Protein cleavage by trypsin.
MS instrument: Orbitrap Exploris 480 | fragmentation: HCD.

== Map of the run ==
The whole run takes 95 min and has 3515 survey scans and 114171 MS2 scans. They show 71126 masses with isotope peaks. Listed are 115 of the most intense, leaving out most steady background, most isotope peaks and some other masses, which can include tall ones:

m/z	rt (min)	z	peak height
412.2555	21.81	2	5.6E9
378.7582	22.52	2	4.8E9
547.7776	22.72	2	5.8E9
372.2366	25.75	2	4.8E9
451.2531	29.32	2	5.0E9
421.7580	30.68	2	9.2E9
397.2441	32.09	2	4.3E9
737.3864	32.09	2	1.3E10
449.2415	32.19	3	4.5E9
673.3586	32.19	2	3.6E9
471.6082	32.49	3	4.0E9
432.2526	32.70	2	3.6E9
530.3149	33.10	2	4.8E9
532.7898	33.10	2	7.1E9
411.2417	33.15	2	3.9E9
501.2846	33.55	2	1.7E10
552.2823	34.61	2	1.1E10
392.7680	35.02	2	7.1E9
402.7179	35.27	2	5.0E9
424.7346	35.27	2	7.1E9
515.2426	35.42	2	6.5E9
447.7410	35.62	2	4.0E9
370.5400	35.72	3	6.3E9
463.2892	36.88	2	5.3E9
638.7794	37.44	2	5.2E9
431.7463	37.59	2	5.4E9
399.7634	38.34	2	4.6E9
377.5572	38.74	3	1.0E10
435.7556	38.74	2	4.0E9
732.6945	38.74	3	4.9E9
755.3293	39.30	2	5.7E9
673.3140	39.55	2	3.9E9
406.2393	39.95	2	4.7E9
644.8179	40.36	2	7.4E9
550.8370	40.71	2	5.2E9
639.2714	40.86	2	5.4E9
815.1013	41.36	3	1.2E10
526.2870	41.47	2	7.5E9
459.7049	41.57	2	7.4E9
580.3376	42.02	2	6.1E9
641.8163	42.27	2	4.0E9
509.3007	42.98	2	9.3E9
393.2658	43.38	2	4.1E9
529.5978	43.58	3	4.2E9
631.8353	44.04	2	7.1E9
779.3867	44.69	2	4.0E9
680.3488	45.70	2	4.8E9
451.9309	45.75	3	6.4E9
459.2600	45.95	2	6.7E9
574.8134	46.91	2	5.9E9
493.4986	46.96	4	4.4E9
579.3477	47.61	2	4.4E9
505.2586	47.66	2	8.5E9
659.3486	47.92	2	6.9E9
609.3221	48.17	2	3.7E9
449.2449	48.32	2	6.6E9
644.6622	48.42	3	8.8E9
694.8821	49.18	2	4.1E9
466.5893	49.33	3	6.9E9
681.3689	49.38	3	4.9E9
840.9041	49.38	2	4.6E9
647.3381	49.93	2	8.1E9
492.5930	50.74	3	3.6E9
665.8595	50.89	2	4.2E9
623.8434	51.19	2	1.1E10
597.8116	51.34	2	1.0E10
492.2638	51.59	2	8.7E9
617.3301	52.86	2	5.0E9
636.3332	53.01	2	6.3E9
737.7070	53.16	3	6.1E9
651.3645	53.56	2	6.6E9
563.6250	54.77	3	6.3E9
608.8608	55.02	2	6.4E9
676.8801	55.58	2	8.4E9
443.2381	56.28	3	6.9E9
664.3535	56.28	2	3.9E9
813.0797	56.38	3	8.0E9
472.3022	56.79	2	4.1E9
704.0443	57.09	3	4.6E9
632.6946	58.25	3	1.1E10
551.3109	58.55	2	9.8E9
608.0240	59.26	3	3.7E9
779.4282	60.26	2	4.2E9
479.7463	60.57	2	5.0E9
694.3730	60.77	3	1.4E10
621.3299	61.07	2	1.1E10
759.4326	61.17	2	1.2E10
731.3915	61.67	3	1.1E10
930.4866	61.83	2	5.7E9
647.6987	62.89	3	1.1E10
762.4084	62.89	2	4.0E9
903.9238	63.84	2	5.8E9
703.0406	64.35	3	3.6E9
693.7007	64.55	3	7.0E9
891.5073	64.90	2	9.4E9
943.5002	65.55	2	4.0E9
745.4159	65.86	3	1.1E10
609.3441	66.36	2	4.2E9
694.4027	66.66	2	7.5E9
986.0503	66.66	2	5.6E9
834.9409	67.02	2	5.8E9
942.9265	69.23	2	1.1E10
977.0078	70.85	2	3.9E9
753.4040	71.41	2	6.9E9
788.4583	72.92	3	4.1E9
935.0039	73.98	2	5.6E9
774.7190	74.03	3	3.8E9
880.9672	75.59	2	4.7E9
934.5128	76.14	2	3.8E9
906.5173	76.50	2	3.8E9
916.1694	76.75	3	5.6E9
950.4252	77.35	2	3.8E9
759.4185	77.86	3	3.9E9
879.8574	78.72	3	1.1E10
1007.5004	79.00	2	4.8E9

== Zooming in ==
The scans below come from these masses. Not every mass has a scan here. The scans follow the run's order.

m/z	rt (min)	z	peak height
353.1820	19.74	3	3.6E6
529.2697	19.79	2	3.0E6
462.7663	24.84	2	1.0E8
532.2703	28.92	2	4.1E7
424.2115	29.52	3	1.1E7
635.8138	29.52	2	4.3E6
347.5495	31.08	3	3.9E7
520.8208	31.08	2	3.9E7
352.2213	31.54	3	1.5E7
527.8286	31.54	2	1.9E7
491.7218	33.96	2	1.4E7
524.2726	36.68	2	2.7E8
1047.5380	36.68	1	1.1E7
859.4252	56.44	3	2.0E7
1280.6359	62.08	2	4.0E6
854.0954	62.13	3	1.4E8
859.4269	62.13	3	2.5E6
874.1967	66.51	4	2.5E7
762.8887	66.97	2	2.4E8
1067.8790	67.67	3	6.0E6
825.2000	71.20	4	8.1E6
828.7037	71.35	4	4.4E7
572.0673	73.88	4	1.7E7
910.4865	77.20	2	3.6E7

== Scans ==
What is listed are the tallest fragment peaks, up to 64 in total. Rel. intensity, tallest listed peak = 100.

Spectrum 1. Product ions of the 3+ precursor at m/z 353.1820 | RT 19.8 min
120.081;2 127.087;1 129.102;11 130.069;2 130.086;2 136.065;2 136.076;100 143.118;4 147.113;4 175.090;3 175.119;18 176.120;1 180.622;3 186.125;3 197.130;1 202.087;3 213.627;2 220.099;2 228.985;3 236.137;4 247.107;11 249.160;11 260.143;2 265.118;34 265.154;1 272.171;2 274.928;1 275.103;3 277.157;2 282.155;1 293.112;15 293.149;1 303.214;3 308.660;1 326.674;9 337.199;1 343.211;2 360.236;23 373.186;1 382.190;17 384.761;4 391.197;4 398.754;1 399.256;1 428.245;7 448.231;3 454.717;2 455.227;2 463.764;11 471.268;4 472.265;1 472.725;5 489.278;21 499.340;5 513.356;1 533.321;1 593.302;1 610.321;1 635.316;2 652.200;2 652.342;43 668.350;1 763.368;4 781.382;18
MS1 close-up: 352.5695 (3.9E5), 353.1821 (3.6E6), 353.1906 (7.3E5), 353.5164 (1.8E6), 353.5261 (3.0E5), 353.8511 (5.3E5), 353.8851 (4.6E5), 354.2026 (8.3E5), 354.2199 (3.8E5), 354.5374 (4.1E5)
Top hit: LYEYEGKR, probability 0.99
Peak labels:
136.08	imm Y
175.12	y1
180.62	y3²⁺
186.13	int(GK)
236.14	y4-H2O²⁺
249.16	a2
265.12	int(YE-CO)
275.10	int(YE-H2O)
277.16	b2
293.11	int(YE)
303.21	y2
326.67	y5²⁺
343.21	y3-NH3
360.24	y3
382.19	y6-H2O²⁺
391.20	y6²⁺
471.27	y4-H2O
472.73	y7²⁺
489.28	y4
635.32	y5-NH3
652.34	y5
763.37	y6-H2O
781.38	y6

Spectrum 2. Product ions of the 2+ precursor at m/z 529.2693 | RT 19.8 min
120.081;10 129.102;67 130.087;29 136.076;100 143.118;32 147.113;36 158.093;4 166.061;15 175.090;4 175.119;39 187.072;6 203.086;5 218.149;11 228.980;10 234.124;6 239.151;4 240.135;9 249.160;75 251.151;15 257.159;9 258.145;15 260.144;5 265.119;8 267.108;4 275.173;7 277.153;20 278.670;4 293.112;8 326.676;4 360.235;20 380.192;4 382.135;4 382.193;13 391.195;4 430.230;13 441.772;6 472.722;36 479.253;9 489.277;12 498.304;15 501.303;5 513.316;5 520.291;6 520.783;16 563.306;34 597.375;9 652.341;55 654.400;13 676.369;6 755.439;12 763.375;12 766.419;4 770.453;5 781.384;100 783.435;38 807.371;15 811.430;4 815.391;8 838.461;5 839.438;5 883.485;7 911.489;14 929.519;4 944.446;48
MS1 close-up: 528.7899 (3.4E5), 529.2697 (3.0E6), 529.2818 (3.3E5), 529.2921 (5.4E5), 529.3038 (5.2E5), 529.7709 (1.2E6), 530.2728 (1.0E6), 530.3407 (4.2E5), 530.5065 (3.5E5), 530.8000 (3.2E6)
Same neutral mass as scan 1, in a different charge state and at about the same time. The peaks in common include that scan's y1, y3, y4, y5, y5²⁺, y6, y6²⁺ and y7²⁺.
Top hit: LYEYEGKR, probability 0.99
Peak labels:
136.08	imm Y
158.09	y1-NH3
175.12	y1
187.07	int(EG)
249.16	a2
265.12	int(YE-CO)
277.15	b2
293.11	int(YE)
326.68	y5²⁺
360.24	y3
382.19	y6-H2O²⁺
391.20	y6²⁺
472.72	y7²⁺
489.28	y4
652.34	y5
763.38	y6-H2O
781.38	y6
944.45	y7

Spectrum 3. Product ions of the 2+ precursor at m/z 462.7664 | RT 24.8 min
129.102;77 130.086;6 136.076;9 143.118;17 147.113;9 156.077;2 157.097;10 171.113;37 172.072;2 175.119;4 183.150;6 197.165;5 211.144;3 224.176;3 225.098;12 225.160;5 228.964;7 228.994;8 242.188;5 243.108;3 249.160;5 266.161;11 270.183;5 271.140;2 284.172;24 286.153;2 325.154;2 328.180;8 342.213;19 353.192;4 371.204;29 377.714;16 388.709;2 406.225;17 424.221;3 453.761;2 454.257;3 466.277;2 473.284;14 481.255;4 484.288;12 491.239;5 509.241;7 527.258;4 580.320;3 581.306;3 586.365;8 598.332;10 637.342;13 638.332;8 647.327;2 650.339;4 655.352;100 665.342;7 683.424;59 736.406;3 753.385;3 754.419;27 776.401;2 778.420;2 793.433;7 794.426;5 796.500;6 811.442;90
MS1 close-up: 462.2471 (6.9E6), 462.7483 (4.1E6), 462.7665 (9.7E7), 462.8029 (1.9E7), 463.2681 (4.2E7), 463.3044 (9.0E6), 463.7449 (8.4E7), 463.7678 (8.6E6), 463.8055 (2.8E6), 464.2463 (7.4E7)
Top hit: LGVGNISHK, probability 0.99
Peak labels:
129.10	y1-H2O
130.09	y1-NH3
143.12	a2
147.11	y1
157.10	int(GV)
171.11	b2
172.07	int(GN)
225.10	int(SH)
242.19	a3
266.16	y2-H2O
270.18	b3
271.14	int(VGN)
284.17	y2
328.18	y6²⁺
353.19	y3-H2O
371.20	y3
377.71	y7²⁺
406.23	y8²⁺
424.22	b5-NH3
453.76	parent-H2O²⁺
454.26	parent-NH3²⁺
466.28	y4-H2O
484.29	y4
580.32	y5-H2O
581.31	y5-NH3
598.33	y5
637.34	y6-H2O
638.33	y6-NH3
655.35	y6
736.41	y7-H2O
754.42	y7
778.42	b8
793.43	y8-H2O
811.44	y8

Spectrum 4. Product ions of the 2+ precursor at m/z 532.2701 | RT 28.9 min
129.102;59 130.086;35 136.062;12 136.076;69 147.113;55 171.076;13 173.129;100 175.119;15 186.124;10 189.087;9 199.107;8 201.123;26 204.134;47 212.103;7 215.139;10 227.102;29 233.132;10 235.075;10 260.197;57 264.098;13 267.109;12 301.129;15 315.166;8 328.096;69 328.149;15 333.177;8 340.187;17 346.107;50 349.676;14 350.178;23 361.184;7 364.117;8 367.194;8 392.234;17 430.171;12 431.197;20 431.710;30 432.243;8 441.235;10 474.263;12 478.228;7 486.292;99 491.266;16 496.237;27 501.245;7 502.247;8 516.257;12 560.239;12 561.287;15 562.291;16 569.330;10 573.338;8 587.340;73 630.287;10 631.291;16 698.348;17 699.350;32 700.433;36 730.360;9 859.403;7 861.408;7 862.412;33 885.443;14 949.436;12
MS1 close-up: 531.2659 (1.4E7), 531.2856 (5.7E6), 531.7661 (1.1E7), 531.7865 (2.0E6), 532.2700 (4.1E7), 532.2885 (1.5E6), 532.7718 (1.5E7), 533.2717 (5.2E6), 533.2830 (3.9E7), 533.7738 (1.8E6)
Top hit: ESM[Oxidation]ITPEIK, probability 0.99
Peak labels:
129.10	y1-H2O
130.09	y1-NH3
147.11	y1
189.09	a2
260.20	y2
328.15	int(TPE)
340.19	int(PEI)
346.11	b3-H2O
364.12	b3
441.24	int(ITPE)
486.29	y4
560.24	b5-H2O
569.33	y5-H2O
587.34	y5
Looks chimeric with: IGGDM[Oxidation]VLGER (2+, m/z 531.77): y1 175.12, y3 361.18, y4 474.26, y5 573.34, y9 949.44

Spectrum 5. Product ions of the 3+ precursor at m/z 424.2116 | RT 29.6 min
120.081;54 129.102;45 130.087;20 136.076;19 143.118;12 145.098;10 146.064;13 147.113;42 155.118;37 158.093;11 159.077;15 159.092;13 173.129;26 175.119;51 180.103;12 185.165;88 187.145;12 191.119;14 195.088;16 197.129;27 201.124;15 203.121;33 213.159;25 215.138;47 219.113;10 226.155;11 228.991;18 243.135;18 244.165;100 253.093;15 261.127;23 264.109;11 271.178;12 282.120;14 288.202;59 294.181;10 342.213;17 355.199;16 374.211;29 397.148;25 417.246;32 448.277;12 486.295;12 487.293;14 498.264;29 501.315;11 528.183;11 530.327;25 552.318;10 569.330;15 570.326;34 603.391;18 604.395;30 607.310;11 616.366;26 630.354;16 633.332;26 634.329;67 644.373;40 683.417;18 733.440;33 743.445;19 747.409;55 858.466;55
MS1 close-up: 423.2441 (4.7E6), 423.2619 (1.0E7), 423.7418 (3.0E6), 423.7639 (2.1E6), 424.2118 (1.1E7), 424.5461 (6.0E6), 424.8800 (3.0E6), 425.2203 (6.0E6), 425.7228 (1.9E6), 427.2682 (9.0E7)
Top hit: MSGHDVNLEIR, probability 0.99
Peak labels:
158.09	y1-NH3
175.12	y1
264.11	int(SGH-H2O)
271.18	y2-NH3
282.12	int(SGH)
288.20	y2
397.15	int(SGHD)
417.25	y3
498.26	y8²⁺
528.18	b5
530.33	y4
644.37	y5
743.45	y6
858.47	y7

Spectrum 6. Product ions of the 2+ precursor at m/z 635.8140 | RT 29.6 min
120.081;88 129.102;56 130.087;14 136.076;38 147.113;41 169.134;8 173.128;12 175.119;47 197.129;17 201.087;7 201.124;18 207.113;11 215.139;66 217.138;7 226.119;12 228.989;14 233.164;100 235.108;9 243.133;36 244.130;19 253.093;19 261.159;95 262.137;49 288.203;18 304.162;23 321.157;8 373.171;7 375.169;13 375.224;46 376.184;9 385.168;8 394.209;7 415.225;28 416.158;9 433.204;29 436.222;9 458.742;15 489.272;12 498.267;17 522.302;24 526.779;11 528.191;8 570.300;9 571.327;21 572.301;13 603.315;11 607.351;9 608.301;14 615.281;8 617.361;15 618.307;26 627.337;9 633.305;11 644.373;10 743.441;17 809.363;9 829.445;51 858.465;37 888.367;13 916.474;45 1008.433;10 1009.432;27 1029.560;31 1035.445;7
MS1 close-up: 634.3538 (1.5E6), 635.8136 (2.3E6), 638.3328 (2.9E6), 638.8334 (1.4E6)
Same neutral mass as scan 5, in a different charge state and at about the same time. Recurring here: scan 5's b5, y1, y2, y5, y6, y7 and y8²⁺.
Top hit: MSGHDVNLEIR, probability 0.90
Peak labels:
175.12	y1
288.20	y2
498.27	y8²⁺
526.78	y9²⁺
528.19	b5
644.37	y5
743.44	y6
858.47	y7

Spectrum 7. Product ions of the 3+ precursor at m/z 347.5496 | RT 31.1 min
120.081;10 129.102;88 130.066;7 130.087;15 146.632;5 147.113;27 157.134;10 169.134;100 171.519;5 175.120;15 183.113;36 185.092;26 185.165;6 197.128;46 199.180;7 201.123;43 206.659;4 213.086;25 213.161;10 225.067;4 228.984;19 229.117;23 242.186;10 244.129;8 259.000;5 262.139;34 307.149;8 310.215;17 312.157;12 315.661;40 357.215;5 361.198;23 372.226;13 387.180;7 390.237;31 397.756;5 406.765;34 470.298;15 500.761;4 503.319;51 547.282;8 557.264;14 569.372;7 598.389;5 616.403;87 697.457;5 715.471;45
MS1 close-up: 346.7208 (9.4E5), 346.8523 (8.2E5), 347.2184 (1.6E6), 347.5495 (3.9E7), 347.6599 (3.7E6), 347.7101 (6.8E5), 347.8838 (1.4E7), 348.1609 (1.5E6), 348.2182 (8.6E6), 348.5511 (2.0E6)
Top hit: LDPVLLKDK, probability 0.99
Peak labels:
129.10	y1-H2O
130.09	y1-NH3
147.11	y1
169.13	int(PV-CO)
185.09	int(DP-CO)
185.17	int(VL-CO)
197.13	int(PV)
201.12	a2
213.09	int(DP)
213.16	int(VL)
229.12	b2
242.19	int(LK)
244.13	y2-H2O
262.14	y2
310.22	int(PVL)
312.16	int(DPV)
357.22	int(LKD)
372.23	y3-H2O
390.24	y3
397.76	y7-H2O²⁺
406.77	y7²⁺
470.30	int(LLKD)
503.32	y4
598.39	y5-H2O
616.40	y5
697.46	y6-H2O
715.47	y6

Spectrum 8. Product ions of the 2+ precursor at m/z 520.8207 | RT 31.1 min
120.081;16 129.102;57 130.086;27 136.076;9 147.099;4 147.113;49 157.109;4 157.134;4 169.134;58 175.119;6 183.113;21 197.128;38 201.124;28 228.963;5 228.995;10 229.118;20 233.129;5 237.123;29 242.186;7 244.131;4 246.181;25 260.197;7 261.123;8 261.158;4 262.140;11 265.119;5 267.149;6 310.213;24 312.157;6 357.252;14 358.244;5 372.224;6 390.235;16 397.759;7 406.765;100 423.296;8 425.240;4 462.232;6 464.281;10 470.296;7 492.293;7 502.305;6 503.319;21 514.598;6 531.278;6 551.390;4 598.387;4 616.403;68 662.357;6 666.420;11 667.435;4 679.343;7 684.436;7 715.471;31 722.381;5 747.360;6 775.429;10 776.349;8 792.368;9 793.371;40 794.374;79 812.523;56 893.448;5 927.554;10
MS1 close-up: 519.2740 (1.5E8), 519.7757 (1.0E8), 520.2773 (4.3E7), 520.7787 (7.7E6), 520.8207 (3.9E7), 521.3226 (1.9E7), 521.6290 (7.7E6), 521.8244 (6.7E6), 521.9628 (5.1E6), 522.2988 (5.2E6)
Same neutral mass as scan 7, in a different charge state and at about the same time. The peaks in common include scan 7's b2, y1, y2, y3, y4, y5, y6 and y7²⁺.
Top hit: LDPVLLKDK, probability 0.99
Peak labels:
129.10	y1-H2O
130.09	y1-NH3
147.11	y1
169.13	int(PV-CO)
197.13	int(PV)
201.12	a2
229.12	b2
242.19	int(LK)
244.13	y2-H2O
262.14	y2
310.21	int(PVL)
312.16	int(DPV)
358.24	y6²⁺
372.22	y3-H2O
390.24	y3
397.76	y7-H2O²⁺
406.77	y7²⁺
423.30	int(PVLL)
425.24	b4
464.28	y8²⁺
470.30	int(LLKD)
503.32	y4
551.39	int(PVLLK)
598.39	y5-H2O
616.40	y5
666.42	int(PVLLKD)
715.47	y6
812.52	y7
927.55	y8

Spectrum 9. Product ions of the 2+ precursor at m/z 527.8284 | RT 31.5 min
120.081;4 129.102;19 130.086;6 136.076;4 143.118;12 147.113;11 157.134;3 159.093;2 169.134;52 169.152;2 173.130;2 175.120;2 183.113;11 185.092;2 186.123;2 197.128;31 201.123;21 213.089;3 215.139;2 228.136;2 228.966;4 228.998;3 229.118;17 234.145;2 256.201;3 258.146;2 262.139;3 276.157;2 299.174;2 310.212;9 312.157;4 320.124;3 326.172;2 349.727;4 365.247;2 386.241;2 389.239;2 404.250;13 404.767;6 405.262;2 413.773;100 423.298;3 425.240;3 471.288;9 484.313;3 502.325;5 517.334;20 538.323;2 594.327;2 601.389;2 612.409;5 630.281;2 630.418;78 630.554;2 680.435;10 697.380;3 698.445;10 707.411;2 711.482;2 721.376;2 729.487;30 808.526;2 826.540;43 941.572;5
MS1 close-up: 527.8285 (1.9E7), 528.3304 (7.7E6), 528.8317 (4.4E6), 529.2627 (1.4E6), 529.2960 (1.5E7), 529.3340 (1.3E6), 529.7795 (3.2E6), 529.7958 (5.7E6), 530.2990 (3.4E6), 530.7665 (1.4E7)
Compared with scan 7, the neutral mass is about 14.02 Da heavier. Recurring here: that scan's b2 and y1. Shifted by that mass: that scan's y2 to 276.16, y3 to 404.25, y4 to 517.33, y5 to 630.42, y6 to 729.49.
Top hit: LDPVLLKD[Methyl]K, probability 0.65; alternatively LDPVLLK[Methyl]DK, probability 0.25
Localization is not certain.
Peak labels for the leading candidate:
129.10	y1-H2O
130.09	y1-NH3
147.11	y1
169.13	int(PV-CO)
185.09	int(DP-CO)
197.13	int(PV)
201.12	a2
213.09	int(DP)
229.12	b2
258.15	y2-H2O
276.16	y2
310.21	int(PVL)
312.16	int(DPV)
326.17	b3
365.25	y6²⁺
386.24	y3-H2O
404.25	y3
404.77	y7-H2O²⁺
405.26	y7-NH3²⁺
413.77	y7²⁺
423.30	int(PVLL)
425.24	b4
471.29	y8²⁺
484.31	int(LLKD[Methyl])
517.33	y4
538.32	b5
612.41	y5-H2O
630.42	y5
680.44	int(PVLLKD[Methyl])
711.48	y6-H2O
729.49	y6
808.53	y7-H2O
826.54	y7
941.57	y8

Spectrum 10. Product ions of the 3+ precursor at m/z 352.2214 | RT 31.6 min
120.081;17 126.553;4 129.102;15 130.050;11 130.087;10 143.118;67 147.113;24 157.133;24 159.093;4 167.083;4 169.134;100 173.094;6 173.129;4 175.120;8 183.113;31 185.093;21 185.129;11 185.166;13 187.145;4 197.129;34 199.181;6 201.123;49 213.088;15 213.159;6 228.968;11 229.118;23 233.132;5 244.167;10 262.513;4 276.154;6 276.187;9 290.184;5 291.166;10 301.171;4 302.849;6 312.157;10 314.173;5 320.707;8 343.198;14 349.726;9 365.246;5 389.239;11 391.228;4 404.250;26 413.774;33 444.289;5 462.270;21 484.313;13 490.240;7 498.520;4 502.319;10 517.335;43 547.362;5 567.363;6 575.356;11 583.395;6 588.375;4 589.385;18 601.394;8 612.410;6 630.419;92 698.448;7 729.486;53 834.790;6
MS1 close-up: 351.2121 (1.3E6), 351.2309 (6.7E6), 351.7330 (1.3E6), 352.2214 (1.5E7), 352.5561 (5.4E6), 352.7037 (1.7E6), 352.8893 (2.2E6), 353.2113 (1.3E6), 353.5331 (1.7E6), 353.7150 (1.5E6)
Top hit: no peptide assigned

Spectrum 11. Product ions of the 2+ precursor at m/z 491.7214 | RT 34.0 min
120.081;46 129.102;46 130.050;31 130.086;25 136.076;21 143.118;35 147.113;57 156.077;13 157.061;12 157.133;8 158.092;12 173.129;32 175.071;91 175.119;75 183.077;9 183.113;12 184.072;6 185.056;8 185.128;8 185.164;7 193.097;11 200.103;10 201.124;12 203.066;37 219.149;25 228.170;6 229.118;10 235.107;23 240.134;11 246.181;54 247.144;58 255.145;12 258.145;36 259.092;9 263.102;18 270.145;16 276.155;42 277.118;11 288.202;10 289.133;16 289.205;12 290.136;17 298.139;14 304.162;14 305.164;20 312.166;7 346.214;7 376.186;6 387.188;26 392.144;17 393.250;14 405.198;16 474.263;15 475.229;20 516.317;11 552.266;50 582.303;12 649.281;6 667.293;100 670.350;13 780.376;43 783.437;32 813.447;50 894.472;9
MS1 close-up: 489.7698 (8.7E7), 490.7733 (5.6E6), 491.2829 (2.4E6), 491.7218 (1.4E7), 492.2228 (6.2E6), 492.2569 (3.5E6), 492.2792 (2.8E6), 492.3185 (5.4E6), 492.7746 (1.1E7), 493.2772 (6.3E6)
Top hit: DSLDFEEK, probability 0.99
Peak labels:
120.08	imm F
129.10	y1-H2O
130.09	y1-NH3
147.11	y1
175.07	a2
185.06	b2-H2O
203.07	b2
258.15	y2-H2O
276.16	y2
298.14	b3-H2O
376.19	int(LDF)
387.19	y3-H2O
392.14	int(DFE)
405.20	y3
552.27	y4
649.28	y5-H2O
667.29	y5
780.38	y6

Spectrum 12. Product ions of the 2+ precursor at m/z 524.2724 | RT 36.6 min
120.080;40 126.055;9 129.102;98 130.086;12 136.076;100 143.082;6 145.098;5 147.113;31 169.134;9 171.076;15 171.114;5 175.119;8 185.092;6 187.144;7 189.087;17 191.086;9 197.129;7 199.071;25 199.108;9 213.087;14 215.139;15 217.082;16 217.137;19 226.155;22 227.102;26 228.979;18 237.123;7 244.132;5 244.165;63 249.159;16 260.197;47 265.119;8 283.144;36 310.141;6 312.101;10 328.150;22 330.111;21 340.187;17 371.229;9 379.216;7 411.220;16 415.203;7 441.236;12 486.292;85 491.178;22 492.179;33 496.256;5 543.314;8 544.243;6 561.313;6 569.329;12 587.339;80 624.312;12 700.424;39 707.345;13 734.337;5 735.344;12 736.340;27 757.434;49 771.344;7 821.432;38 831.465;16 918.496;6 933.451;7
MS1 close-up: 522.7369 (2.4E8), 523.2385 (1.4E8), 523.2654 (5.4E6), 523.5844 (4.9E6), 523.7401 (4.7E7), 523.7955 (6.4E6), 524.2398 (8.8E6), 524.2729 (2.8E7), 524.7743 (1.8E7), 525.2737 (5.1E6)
Against scan 4, this peptide measures about 16.00 Da lighter. The peaks in common include that scan's y1, y2, y4 and y5.
Top hit: ESMITPEIK, probability 0.99
Peak labels:
129.10	y1-H2O
130.09	y1-NH3
147.11	y1
189.09	a2
199.07	b2-H2O
217.08	b2
260.20	y2
310.14	int(TPE-H2O)
328.15	int(TPE)
330.11	b3-H2O
340.19	int(PEI)
371.23	y3-H2O
441.24	int(ITPE)
486.29	y4
544.24	b5-H2O
569.33	y5-H2O
587.34	y5
700.42	y6
831.47	y7
918.50	y8

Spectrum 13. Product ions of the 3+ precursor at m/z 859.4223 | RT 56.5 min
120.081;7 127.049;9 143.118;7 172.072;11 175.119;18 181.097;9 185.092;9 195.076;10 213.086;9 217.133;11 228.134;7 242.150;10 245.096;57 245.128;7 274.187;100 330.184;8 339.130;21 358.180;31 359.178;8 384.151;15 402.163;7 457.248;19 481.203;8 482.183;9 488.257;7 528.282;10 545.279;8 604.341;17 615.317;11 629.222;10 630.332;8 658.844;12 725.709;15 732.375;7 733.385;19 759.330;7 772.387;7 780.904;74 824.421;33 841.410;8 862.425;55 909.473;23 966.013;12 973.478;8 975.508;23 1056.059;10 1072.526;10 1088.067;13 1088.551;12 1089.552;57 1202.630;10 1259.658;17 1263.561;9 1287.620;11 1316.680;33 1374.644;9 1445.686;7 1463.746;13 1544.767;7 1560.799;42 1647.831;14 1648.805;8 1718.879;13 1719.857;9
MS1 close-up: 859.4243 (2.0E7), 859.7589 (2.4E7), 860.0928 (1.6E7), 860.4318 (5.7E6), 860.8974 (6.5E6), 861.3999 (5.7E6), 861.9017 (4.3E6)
Top hit: ETGNPM[Oxidation]IVASPFGGINIEES[Formyl]KDVK, probability 0.85
Peak labels:
120.08	imm F
172.07	int(GN)
185.09	int(SP)
213.09	b2-H2O
217.13	int(PF-CO)
228.13	int(IN)
245.10	int(PM[Oxidation])
245.13	int(PF)
358.18	int(PM[Oxidation]I)
384.15	b4-H2O
402.16	b4
457.25	int(PM[Oxidation]IV)
481.20	b5-H2O
488.26	y8²⁺
545.28	y9²⁺
604.34	y5
629.22	b6-NH3
630.33	y11²⁺
658.84	y12²⁺
732.38	y13²⁺
733.39	y6
772.39	y14-NH3²⁺
780.90	y14²⁺
824.42	y15²⁺
862.43	y7
909.47	y17²⁺
966.01	y18²⁺
975.51	y8
1056.06	y20-CH4SO²⁺
1072.53	y9-NH3
1088.07	y20²⁺
1089.55	y9
1202.63	y10
1259.66	y11
1316.68	y12
1374.64	b14
1463.75	y13
1560.80	y14
1647.83	y15
1718.88	y16

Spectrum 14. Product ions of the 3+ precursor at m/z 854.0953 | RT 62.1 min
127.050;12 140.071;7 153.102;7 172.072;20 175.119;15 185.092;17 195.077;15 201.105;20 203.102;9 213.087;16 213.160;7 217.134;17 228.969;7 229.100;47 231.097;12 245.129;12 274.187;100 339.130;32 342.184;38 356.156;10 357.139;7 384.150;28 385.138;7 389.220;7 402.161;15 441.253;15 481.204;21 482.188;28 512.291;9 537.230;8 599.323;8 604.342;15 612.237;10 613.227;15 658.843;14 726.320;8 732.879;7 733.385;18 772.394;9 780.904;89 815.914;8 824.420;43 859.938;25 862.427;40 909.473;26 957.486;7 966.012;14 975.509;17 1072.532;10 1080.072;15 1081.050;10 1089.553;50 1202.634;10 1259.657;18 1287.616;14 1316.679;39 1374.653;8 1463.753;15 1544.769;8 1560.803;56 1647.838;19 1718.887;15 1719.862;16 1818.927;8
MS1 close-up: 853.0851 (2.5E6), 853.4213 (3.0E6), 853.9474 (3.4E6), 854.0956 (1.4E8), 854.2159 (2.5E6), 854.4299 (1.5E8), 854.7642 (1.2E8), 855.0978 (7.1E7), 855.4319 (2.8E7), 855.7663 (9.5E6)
Against scan 13, the neutral mass is about 15.98 Da lighter. The peaks in common include that scan's y13, y14, y14²⁺, y15, y15²⁺, y16, y17²⁺ and y18²⁺. Shifted by that mass, divided by the ion's charge: that scan's y20²⁺ to 1080.07.
Top hit: ETGNPMIVASPFGGINIEES[Formyl]KDVK, probability 0.85
Peak labels:
172.07	int(GN)
185.09	int(SP)
201.11	int(PM-CO)
203.10	a2
213.09	b2-H2O
213.16	int(IV)
217.13	int(PF-CO)
229.10	int(PM)
231.10	b2
245.13	int(PF)
342.18	int(PMI)
384.15	b4-H2O
385.14	b4-NH3
402.16	b4
441.25	int(PMIV)
481.20	b5-H2O
482.19	b5-NH3
512.29	int(PMIVA)
599.32	int(PMIVAS)
604.34	y5
613.23	b6-NH3
658.84	y12²⁺
726.32	b7-NH3
733.39	y6
772.39	y14-NH3²⁺
780.90	y14²⁺
815.91	y15-NH3²⁺
824.42	y15²⁺
859.94	y16²⁺
862.43	y7
909.47	y17²⁺
957.49	y8-H2O
966.01	y18²⁺
975.51	y8
1072.53	y9-NH3
1080.07	y20²⁺
1089.55	y9
1202.63	y10
1259.66	y11
1316.68	y12
1463.75	y13
1560.80	y14
1647.84	y15
1718.89	y16

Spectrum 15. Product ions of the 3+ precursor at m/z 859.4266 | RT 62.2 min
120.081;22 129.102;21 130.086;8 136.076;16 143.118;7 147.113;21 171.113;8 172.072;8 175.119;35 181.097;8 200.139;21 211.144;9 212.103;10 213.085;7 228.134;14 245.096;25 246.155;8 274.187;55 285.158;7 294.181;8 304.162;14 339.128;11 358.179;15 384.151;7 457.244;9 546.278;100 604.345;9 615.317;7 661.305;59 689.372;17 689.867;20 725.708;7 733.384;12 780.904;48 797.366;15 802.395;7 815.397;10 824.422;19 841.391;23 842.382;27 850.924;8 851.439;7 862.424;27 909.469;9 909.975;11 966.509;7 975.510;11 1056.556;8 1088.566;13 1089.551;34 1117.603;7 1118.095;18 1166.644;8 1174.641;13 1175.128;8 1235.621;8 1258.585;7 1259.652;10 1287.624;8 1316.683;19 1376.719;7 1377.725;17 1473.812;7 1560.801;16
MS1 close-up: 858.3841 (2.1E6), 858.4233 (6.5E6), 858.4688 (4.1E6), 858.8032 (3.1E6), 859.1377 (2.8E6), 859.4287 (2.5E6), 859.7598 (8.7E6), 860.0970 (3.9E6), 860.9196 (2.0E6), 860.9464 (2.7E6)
Top hit: ETGNPM[Oxidation]IVASPFGGINIEES[Formyl]KDVK, probability 0.35
Peak labels:
120.08	imm F
129.10	y1-H2O
130.09	y1-NH3
147.11	y1
213.09	b2-H2O
228.13	int(GGI)
285.16	int(GIN)
358.18	int(PM[Oxidation]I)
384.15	b4-H2O
604.35	y5
733.38	y6
780.90	y14²⁺
824.42	y15²⁺
841.39	b8-NH3
850.92	y16-H2O²⁺
851.44	y16-NH3²⁺
862.42	y7
909.47	y17²⁺
909.98	y17²⁺ 13C
975.51	y8
1089.55	y9
1259.65	y11
1316.68	y12
1560.80	y14

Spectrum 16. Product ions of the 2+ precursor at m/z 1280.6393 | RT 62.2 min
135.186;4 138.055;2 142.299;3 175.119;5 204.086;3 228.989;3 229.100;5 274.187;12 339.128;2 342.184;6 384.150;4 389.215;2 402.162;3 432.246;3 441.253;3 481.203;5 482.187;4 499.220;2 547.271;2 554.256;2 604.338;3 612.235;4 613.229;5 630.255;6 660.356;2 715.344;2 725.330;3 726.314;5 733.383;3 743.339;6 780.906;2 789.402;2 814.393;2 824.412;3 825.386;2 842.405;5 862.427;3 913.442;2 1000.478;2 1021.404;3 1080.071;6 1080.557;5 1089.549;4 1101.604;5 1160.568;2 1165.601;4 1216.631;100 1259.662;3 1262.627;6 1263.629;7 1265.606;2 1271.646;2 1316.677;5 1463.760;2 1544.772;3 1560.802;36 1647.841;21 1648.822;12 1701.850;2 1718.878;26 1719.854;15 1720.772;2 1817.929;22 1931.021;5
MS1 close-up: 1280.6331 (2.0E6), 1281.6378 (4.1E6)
The same neutral mass as scan 14, at another charge and at about the same time. Shared peaks include scan 14's y12, y13, y14, y14²⁺, y15, y15²⁺, y16 and y20²⁺.
Top hit: ETGNPMIVASPFGGINIEES[Formyl]KDVK, probability 0.80; alternatively ETGNPMIVASPFGGINIEESK[Formyl]DVK, probability 0.05
Localization is not certain.
Peak labels for the leading candidate:
229.10	int(PM)
384.15	b4-H2O
402.16	b4
441.25	int(PMIV)
481.20	b5-H2O
482.19	b5-NH3
499.22	b5
604.34	y5
612.24	b6-H2O
613.23	b6-NH3
630.26	b6
725.33	b7-H2O
726.31	b7-NH3
733.38	y6
743.34	b7
780.91	y14²⁺
824.41	y15²⁺
825.39	b8-NH3
842.41	b8
862.43	y7
913.44	b9
1000.48	b10
1080.07	y20²⁺
1089.55	y9
1165.60	y22²⁺
1259.66	y11
1271.65	parent-H2O²⁺
1316.68	y12
1463.76	y13
1560.80	y14
1647.84	y15
1701.85	y16-NH3
1718.88	y16
1817.93	y17
1931.02	y18

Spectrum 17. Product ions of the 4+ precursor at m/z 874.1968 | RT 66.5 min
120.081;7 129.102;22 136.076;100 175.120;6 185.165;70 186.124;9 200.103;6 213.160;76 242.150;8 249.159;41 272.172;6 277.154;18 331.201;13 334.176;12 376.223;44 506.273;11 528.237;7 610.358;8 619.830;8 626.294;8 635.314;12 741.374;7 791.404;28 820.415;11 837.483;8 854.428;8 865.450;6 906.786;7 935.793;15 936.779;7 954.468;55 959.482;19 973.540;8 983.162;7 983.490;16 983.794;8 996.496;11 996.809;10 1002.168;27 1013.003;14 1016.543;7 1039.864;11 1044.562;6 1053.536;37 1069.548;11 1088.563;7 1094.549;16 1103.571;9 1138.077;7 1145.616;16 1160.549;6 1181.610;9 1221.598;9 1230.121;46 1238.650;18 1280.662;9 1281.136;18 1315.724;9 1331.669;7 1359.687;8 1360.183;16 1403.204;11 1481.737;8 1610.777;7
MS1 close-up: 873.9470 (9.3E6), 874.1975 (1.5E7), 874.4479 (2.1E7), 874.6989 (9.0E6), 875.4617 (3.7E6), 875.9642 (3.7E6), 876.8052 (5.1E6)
Top hit: VLYLGAASGTTPSHISDIVES[Formyl]EGKVYGVEFSPR, probability 0.10; alternatively VLYLGAASGTTPSHIS[Formyl]DIVESEGKVYGVEFSPR, probability 0.10; alternatively VLYLGAASGTTPS[Formyl]HISDIVESEGKVYGVEFSPR, probability 0.10
Localization is not certain.
Peak labels for the leading candidate:
120.08	imm F
136.08	imm Y
175.12	y1
185.17	a2
186.12	int(GK)
200.10	int(GAA)
213.16	b2
242.15	int(LGA)
249.16	int(LY-CO)
272.17	y2
277.15	int(LY)
334.18	int(YLG)
376.22	b3
506.27	y4
619.83	y11²⁺
635.31	y5
791.40	y7
854.43	y23³⁺
954.47	y8
983.49	y28³⁺
1016.54	b11-H2O
1053.54	y9
1094.55	y31³⁺
1221.60	y22-H2O²⁺
1238.65	y11
1281.14	y23²⁺
1331.67	y24²⁺

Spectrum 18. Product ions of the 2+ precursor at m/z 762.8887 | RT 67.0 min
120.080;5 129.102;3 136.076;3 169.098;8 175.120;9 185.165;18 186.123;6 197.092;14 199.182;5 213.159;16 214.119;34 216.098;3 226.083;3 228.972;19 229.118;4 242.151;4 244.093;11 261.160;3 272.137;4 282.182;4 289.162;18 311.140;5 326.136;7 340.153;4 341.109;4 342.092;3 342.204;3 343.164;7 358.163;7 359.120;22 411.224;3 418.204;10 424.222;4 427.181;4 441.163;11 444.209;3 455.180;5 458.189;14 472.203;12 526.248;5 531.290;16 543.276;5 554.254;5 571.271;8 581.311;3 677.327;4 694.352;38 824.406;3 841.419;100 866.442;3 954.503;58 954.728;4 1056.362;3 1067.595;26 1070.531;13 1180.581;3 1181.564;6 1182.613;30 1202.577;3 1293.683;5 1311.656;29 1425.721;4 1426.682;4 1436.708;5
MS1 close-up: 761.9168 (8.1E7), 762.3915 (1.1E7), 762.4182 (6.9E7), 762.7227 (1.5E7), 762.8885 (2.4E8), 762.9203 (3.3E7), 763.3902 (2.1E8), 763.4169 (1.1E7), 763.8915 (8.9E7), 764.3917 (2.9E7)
Top hit: VNEDLIFYLENR, probability 0.99
Peak labels:
120.08	imm F
136.08	imm Y
175.12	y1
186.12	a2
197.09	b2-NH3
214.12	b2
216.10	int(NE-CO)
226.08	int(NE-H2O)
229.12	int(DL)
244.09	int(NE)
261.16	int(IF)
272.14	y2-NH3
289.16	y2
311.14	int(FY)
326.14	b3-NH3
340.15	int(EDL-H2O)
341.11	int(NED-H2O)
342.20	int(DLI)
343.16	b3
358.16	int(EDL)
359.12	int(NED)
418.20	y3
424.22	int(IFY)
441.16	b4-NH3
458.19	b4
472.20	int(NEDL)
531.29	y4
543.28	a5
571.27	b5
677.33	y5-NH3
694.35	y5
841.42	y6
954.50	y7
1067.60	y8
1182.61	y9
1311.66	y10

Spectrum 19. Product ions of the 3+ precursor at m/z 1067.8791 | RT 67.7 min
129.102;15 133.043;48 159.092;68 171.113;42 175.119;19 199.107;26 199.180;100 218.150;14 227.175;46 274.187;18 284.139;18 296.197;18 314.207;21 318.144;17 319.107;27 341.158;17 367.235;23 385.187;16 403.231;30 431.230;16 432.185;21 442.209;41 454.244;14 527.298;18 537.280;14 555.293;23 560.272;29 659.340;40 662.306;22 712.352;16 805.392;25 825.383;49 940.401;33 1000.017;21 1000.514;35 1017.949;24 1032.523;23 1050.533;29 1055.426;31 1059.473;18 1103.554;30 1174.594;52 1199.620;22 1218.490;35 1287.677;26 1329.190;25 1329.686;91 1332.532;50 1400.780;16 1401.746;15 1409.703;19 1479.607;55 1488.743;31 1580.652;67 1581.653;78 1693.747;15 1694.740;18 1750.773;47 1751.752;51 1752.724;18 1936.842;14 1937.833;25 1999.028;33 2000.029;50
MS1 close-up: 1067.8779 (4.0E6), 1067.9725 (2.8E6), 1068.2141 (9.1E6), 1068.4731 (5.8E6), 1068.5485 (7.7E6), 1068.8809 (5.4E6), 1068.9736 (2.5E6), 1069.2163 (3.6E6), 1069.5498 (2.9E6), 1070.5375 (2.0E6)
Top hit: LISAC[Carbamidomethyl]PYGIEVPEDKELIAANLSEEEIAK, probability 0.90
Peak labels:
129.10	y1-H2O
133.04	imm C(cam)
199.18	a2
218.15	y2
227.18	b2
296.20	b3-H2O
314.21	b3
318.14	int(PYG)
319.11	int(SAC[Carbamidomethyl])
367.24	b4-H2O
431.23	int(PYGI)
560.27	int(PYGIE)
659.34	int(PYGIEV)
712.35	int(PEDKEL)
805.39	b7
1000.02	y18²⁺
1000.51	y18²⁺ 13C
1032.52	y9
1103.55	y10
1174.59	y11
1287.68	y12
1329.19	y24²⁺
1400.78	y13
1999.03	y18
2000.03	y18 13C

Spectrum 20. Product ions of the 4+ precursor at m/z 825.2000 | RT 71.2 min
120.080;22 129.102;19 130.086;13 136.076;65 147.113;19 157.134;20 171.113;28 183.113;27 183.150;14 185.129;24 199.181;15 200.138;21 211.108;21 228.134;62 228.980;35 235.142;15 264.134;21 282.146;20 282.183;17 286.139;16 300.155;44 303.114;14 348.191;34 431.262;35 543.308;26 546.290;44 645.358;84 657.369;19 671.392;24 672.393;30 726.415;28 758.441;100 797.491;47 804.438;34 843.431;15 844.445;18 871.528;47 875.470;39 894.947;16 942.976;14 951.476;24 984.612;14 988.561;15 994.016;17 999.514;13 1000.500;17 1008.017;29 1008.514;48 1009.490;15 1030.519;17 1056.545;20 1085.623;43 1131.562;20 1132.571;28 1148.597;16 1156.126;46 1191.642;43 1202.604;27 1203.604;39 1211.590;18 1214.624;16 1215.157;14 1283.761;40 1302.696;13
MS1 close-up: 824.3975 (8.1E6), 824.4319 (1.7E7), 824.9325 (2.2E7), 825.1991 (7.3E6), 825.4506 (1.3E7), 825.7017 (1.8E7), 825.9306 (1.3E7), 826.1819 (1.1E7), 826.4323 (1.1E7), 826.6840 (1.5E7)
Top hit: LNVDENPK[Methyl]TADKFGIMNIPTTLILVDGQVK, probability 0.15; alternatively LNVDENPKTAD[Methyl]KFGIMNIPTTLILVDGQVK, probability 0.10; alternatively LNVD[Methyl]ENPKTADKFGIMNIPTTLILVDGQVK, probability 0.10
Localization is not certain.
Peak labels for the leading candidate:
120.08	imm F
129.10	y1-H2O
130.09	y1-NH3
147.11	y1
200.14	a2
211.11	b2-NH3
228.13	b2
282.15	int(PTT-H2O)
300.16	int(PTT)
431.26	y4
546.29	y5
645.36	y6
758.44	y7
871.53	y8
951.48	b17²⁺
984.61	y9
999.51	b18-NH3²⁺
1008.02	b18²⁺
1008.51	b18²⁺ 13C
1056.55	b19²⁺
1148.60	b21-H2O²⁺
1211.59	b11
1283.76	y12

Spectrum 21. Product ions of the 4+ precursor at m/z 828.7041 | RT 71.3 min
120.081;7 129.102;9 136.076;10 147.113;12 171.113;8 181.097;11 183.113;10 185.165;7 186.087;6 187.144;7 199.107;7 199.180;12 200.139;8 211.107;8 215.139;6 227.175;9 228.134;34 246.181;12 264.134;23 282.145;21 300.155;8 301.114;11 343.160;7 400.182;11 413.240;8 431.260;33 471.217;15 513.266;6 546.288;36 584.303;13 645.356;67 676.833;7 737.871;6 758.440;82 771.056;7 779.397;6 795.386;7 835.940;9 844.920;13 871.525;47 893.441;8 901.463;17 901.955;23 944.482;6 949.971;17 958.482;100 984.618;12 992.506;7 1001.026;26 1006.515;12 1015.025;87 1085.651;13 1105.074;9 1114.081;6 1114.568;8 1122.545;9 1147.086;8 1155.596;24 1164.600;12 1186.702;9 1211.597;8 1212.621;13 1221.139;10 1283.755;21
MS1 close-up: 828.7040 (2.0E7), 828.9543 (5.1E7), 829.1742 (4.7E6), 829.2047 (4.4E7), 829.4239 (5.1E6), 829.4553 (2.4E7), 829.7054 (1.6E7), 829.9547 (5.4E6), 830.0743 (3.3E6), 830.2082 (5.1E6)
Top hit: LNVDENPK[Methyl]TADK[Methyl]FGIMNIPTTLILVDGQVK, probability 0.40; alternatively LNVD[Methyl]ENPKTADK[Methyl]FGIMNIPTTLILVDGQVK, probability 0.15; alternatively LNVDE[Methyl]NPKTADK[Methyl]FGIMNIPTTLILVDGQVK, probability 0.10; alternatively LNVDENPKTAD[Methyl]K[Methyl]FGIMNIPTTLILVDGQVK, probability 0.10
Localization is not certain.
Peak labels for the leading candidate:
120.08	imm F
129.10	y1-H2O
147.11	y1
171.11	int(GI)
181.10	int(PT-H2O)
186.09	int(GQ)
187.14	int(TL-CO)
199.11	int(PT)
199.18	int(LI-CO)
200.14	a2
211.11	b2-NH3
215.14	int(TL)
227.18	int(LI)
228.13	b2
246.18	y2
282.15	int(PTT-H2O)
300.16	int(PTT)
301.11	int(DGQ)
400.18	int(VDGQ)
413.24	int(IPTT)
431.26	y4
513.27	b9²⁺
546.29	y5
645.36	y6
758.44	y7
779.40	b14²⁺
835.94	b15²⁺
871.53	y8
901.46	b16²⁺
949.97	b17-NH3²⁺
958.48	b17²⁺
1006.52	b18-NH3²⁺
1015.03	b18²⁺
1085.65	y10
1105.07	b20-H2O²⁺
1114.08	b20²⁺
1155.60	b21-H2O²⁺
1164.60	b21²⁺
1186.70	y11
1211.60	b11
1212.62	b22-NH3²⁺
1221.14	b22²⁺
1283.76	y12

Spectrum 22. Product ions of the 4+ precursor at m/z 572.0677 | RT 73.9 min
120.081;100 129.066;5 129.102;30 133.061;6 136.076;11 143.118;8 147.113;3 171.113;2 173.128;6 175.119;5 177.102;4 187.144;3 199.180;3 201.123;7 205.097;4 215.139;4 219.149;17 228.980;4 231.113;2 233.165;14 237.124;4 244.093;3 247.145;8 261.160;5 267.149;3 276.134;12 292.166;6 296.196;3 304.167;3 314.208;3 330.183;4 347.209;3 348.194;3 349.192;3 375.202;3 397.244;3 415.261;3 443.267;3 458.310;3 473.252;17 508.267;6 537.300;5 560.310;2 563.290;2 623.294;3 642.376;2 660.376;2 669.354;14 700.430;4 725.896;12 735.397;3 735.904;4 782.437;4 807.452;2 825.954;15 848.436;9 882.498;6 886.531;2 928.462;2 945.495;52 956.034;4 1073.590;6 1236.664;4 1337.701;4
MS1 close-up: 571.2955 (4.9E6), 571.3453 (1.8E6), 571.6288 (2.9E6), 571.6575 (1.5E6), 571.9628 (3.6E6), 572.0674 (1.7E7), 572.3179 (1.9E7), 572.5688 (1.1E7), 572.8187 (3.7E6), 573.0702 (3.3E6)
Top hit: AGFVFLSLITYKPPK[Methyl]EFWK, probability 0.55; alternatively AGFVFLSLITYKPPKE[Methyl]FWK, probability 0.20
Localization is not certain.
Peak labels for the leading candidate:
120.08	imm F
129.07	b2
129.10	y1-H2O
136.08	imm Y
147.11	y1
276.13	b3
375.20	b4
473.25	y7²⁺
537.30	y8²⁺
669.35	y10²⁺
725.90	y11²⁺
782.44	y12²⁺
825.95	y13²⁺
882.50	y14²⁺
945.50	y7
956.03	y15²⁺
1073.59	y8
1236.66	y9
1337.70	y10

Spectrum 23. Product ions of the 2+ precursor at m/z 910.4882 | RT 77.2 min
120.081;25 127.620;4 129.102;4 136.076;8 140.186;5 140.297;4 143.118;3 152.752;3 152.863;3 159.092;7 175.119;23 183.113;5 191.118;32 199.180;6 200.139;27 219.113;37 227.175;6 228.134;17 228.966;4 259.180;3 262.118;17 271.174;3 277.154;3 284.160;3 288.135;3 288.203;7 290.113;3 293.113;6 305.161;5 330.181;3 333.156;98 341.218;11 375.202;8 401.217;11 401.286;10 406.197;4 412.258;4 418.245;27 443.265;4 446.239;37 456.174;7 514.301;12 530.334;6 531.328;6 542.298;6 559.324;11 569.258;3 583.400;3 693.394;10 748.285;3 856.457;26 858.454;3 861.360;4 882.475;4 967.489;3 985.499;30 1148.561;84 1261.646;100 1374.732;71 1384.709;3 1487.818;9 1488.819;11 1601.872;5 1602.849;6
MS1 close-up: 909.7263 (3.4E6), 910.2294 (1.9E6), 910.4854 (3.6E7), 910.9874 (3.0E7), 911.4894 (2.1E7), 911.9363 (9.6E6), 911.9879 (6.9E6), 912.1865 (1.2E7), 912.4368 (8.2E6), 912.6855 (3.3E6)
Top hit: AFNIILYEYYEILR, probability 0.99
Peak labels:
120.08	imm F
136.08	imm Y
175.12	y1
191.12	a2
199.18	int(II-CO)
200.14	int(NI-CO)
219.11	b2
227.18	int(II)
228.13	int(NI)
262.12	int(FN)
271.17	y2-NH3
277.15	int(LY)
288.20	y2
293.11	int(YE)
305.16	a3
333.16	b3
341.22	int(NII)
375.20	int(FNI)
401.29	y3
406.20	int(LYE)
418.25	a4
446.24	b4
456.17	int(YEY)
530.33	y4
531.33	a5
542.30	b5-NH3
559.32	b5
569.26	int(LYEY)
693.39	y5
856.46	y6
967.49	y7-H2O
985.50	y7
1148.56	y8
1261.65	y9
1374.73	y10
1487.82	y11
1488.82	y11 13C

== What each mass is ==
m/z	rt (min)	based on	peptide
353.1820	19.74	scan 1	LYEYEGKR
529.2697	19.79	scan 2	LYEYEGKR
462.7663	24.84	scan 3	LGVGNISHK
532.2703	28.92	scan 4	ESM[Oxidation]ITPEIK
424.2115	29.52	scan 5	MSGHDVNLEIR
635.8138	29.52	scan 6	MSGHDVNLEIR
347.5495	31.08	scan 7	LDPVLLKDK
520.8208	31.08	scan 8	LDPVLLKDK
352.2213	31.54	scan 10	unassigned
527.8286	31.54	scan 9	LDPVLLKD[Methyl]K (site uncertain)
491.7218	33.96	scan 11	DSLDFEEK
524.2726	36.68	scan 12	ESMITPEIK
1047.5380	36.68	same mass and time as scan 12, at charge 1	ESMITPEIK
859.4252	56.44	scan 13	ETGNPM[Oxidation]IVASPFGGINIEES[Formyl]KDVK
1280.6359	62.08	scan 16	ETGNPMIVASPFGGINIEES[Formyl]KDVK (site uncertain)
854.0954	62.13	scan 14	ETGNPMIVASPFGGINIEES[Formyl]KDVK
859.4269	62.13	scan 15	ETGNPM[Oxidation]IVASPFGGINIEES[Formyl]KDVK (only a guess)
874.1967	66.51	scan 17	VLYLGAASGTTPSHISDIVES[Formyl]EGKVYGVEFSPR (only a guess)
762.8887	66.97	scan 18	VNEDLIFYLENR
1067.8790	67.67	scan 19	LISAC[Carbamidomethyl]PYGIEVPEDKELIAANLSEEEIAK
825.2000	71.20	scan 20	LNVDENPK[Methyl]TADKFGIMNIPTTLILVDGQVK (only a guess)
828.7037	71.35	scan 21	LNVDENPK[Methyl]TADK[Methyl]FGIMNIPTTLILVDGQVK (only a guess)
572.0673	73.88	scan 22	AGFVFLSLITYKPPK[Methyl]EFWK (uncertain)
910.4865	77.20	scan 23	AFNIILYEYYEILR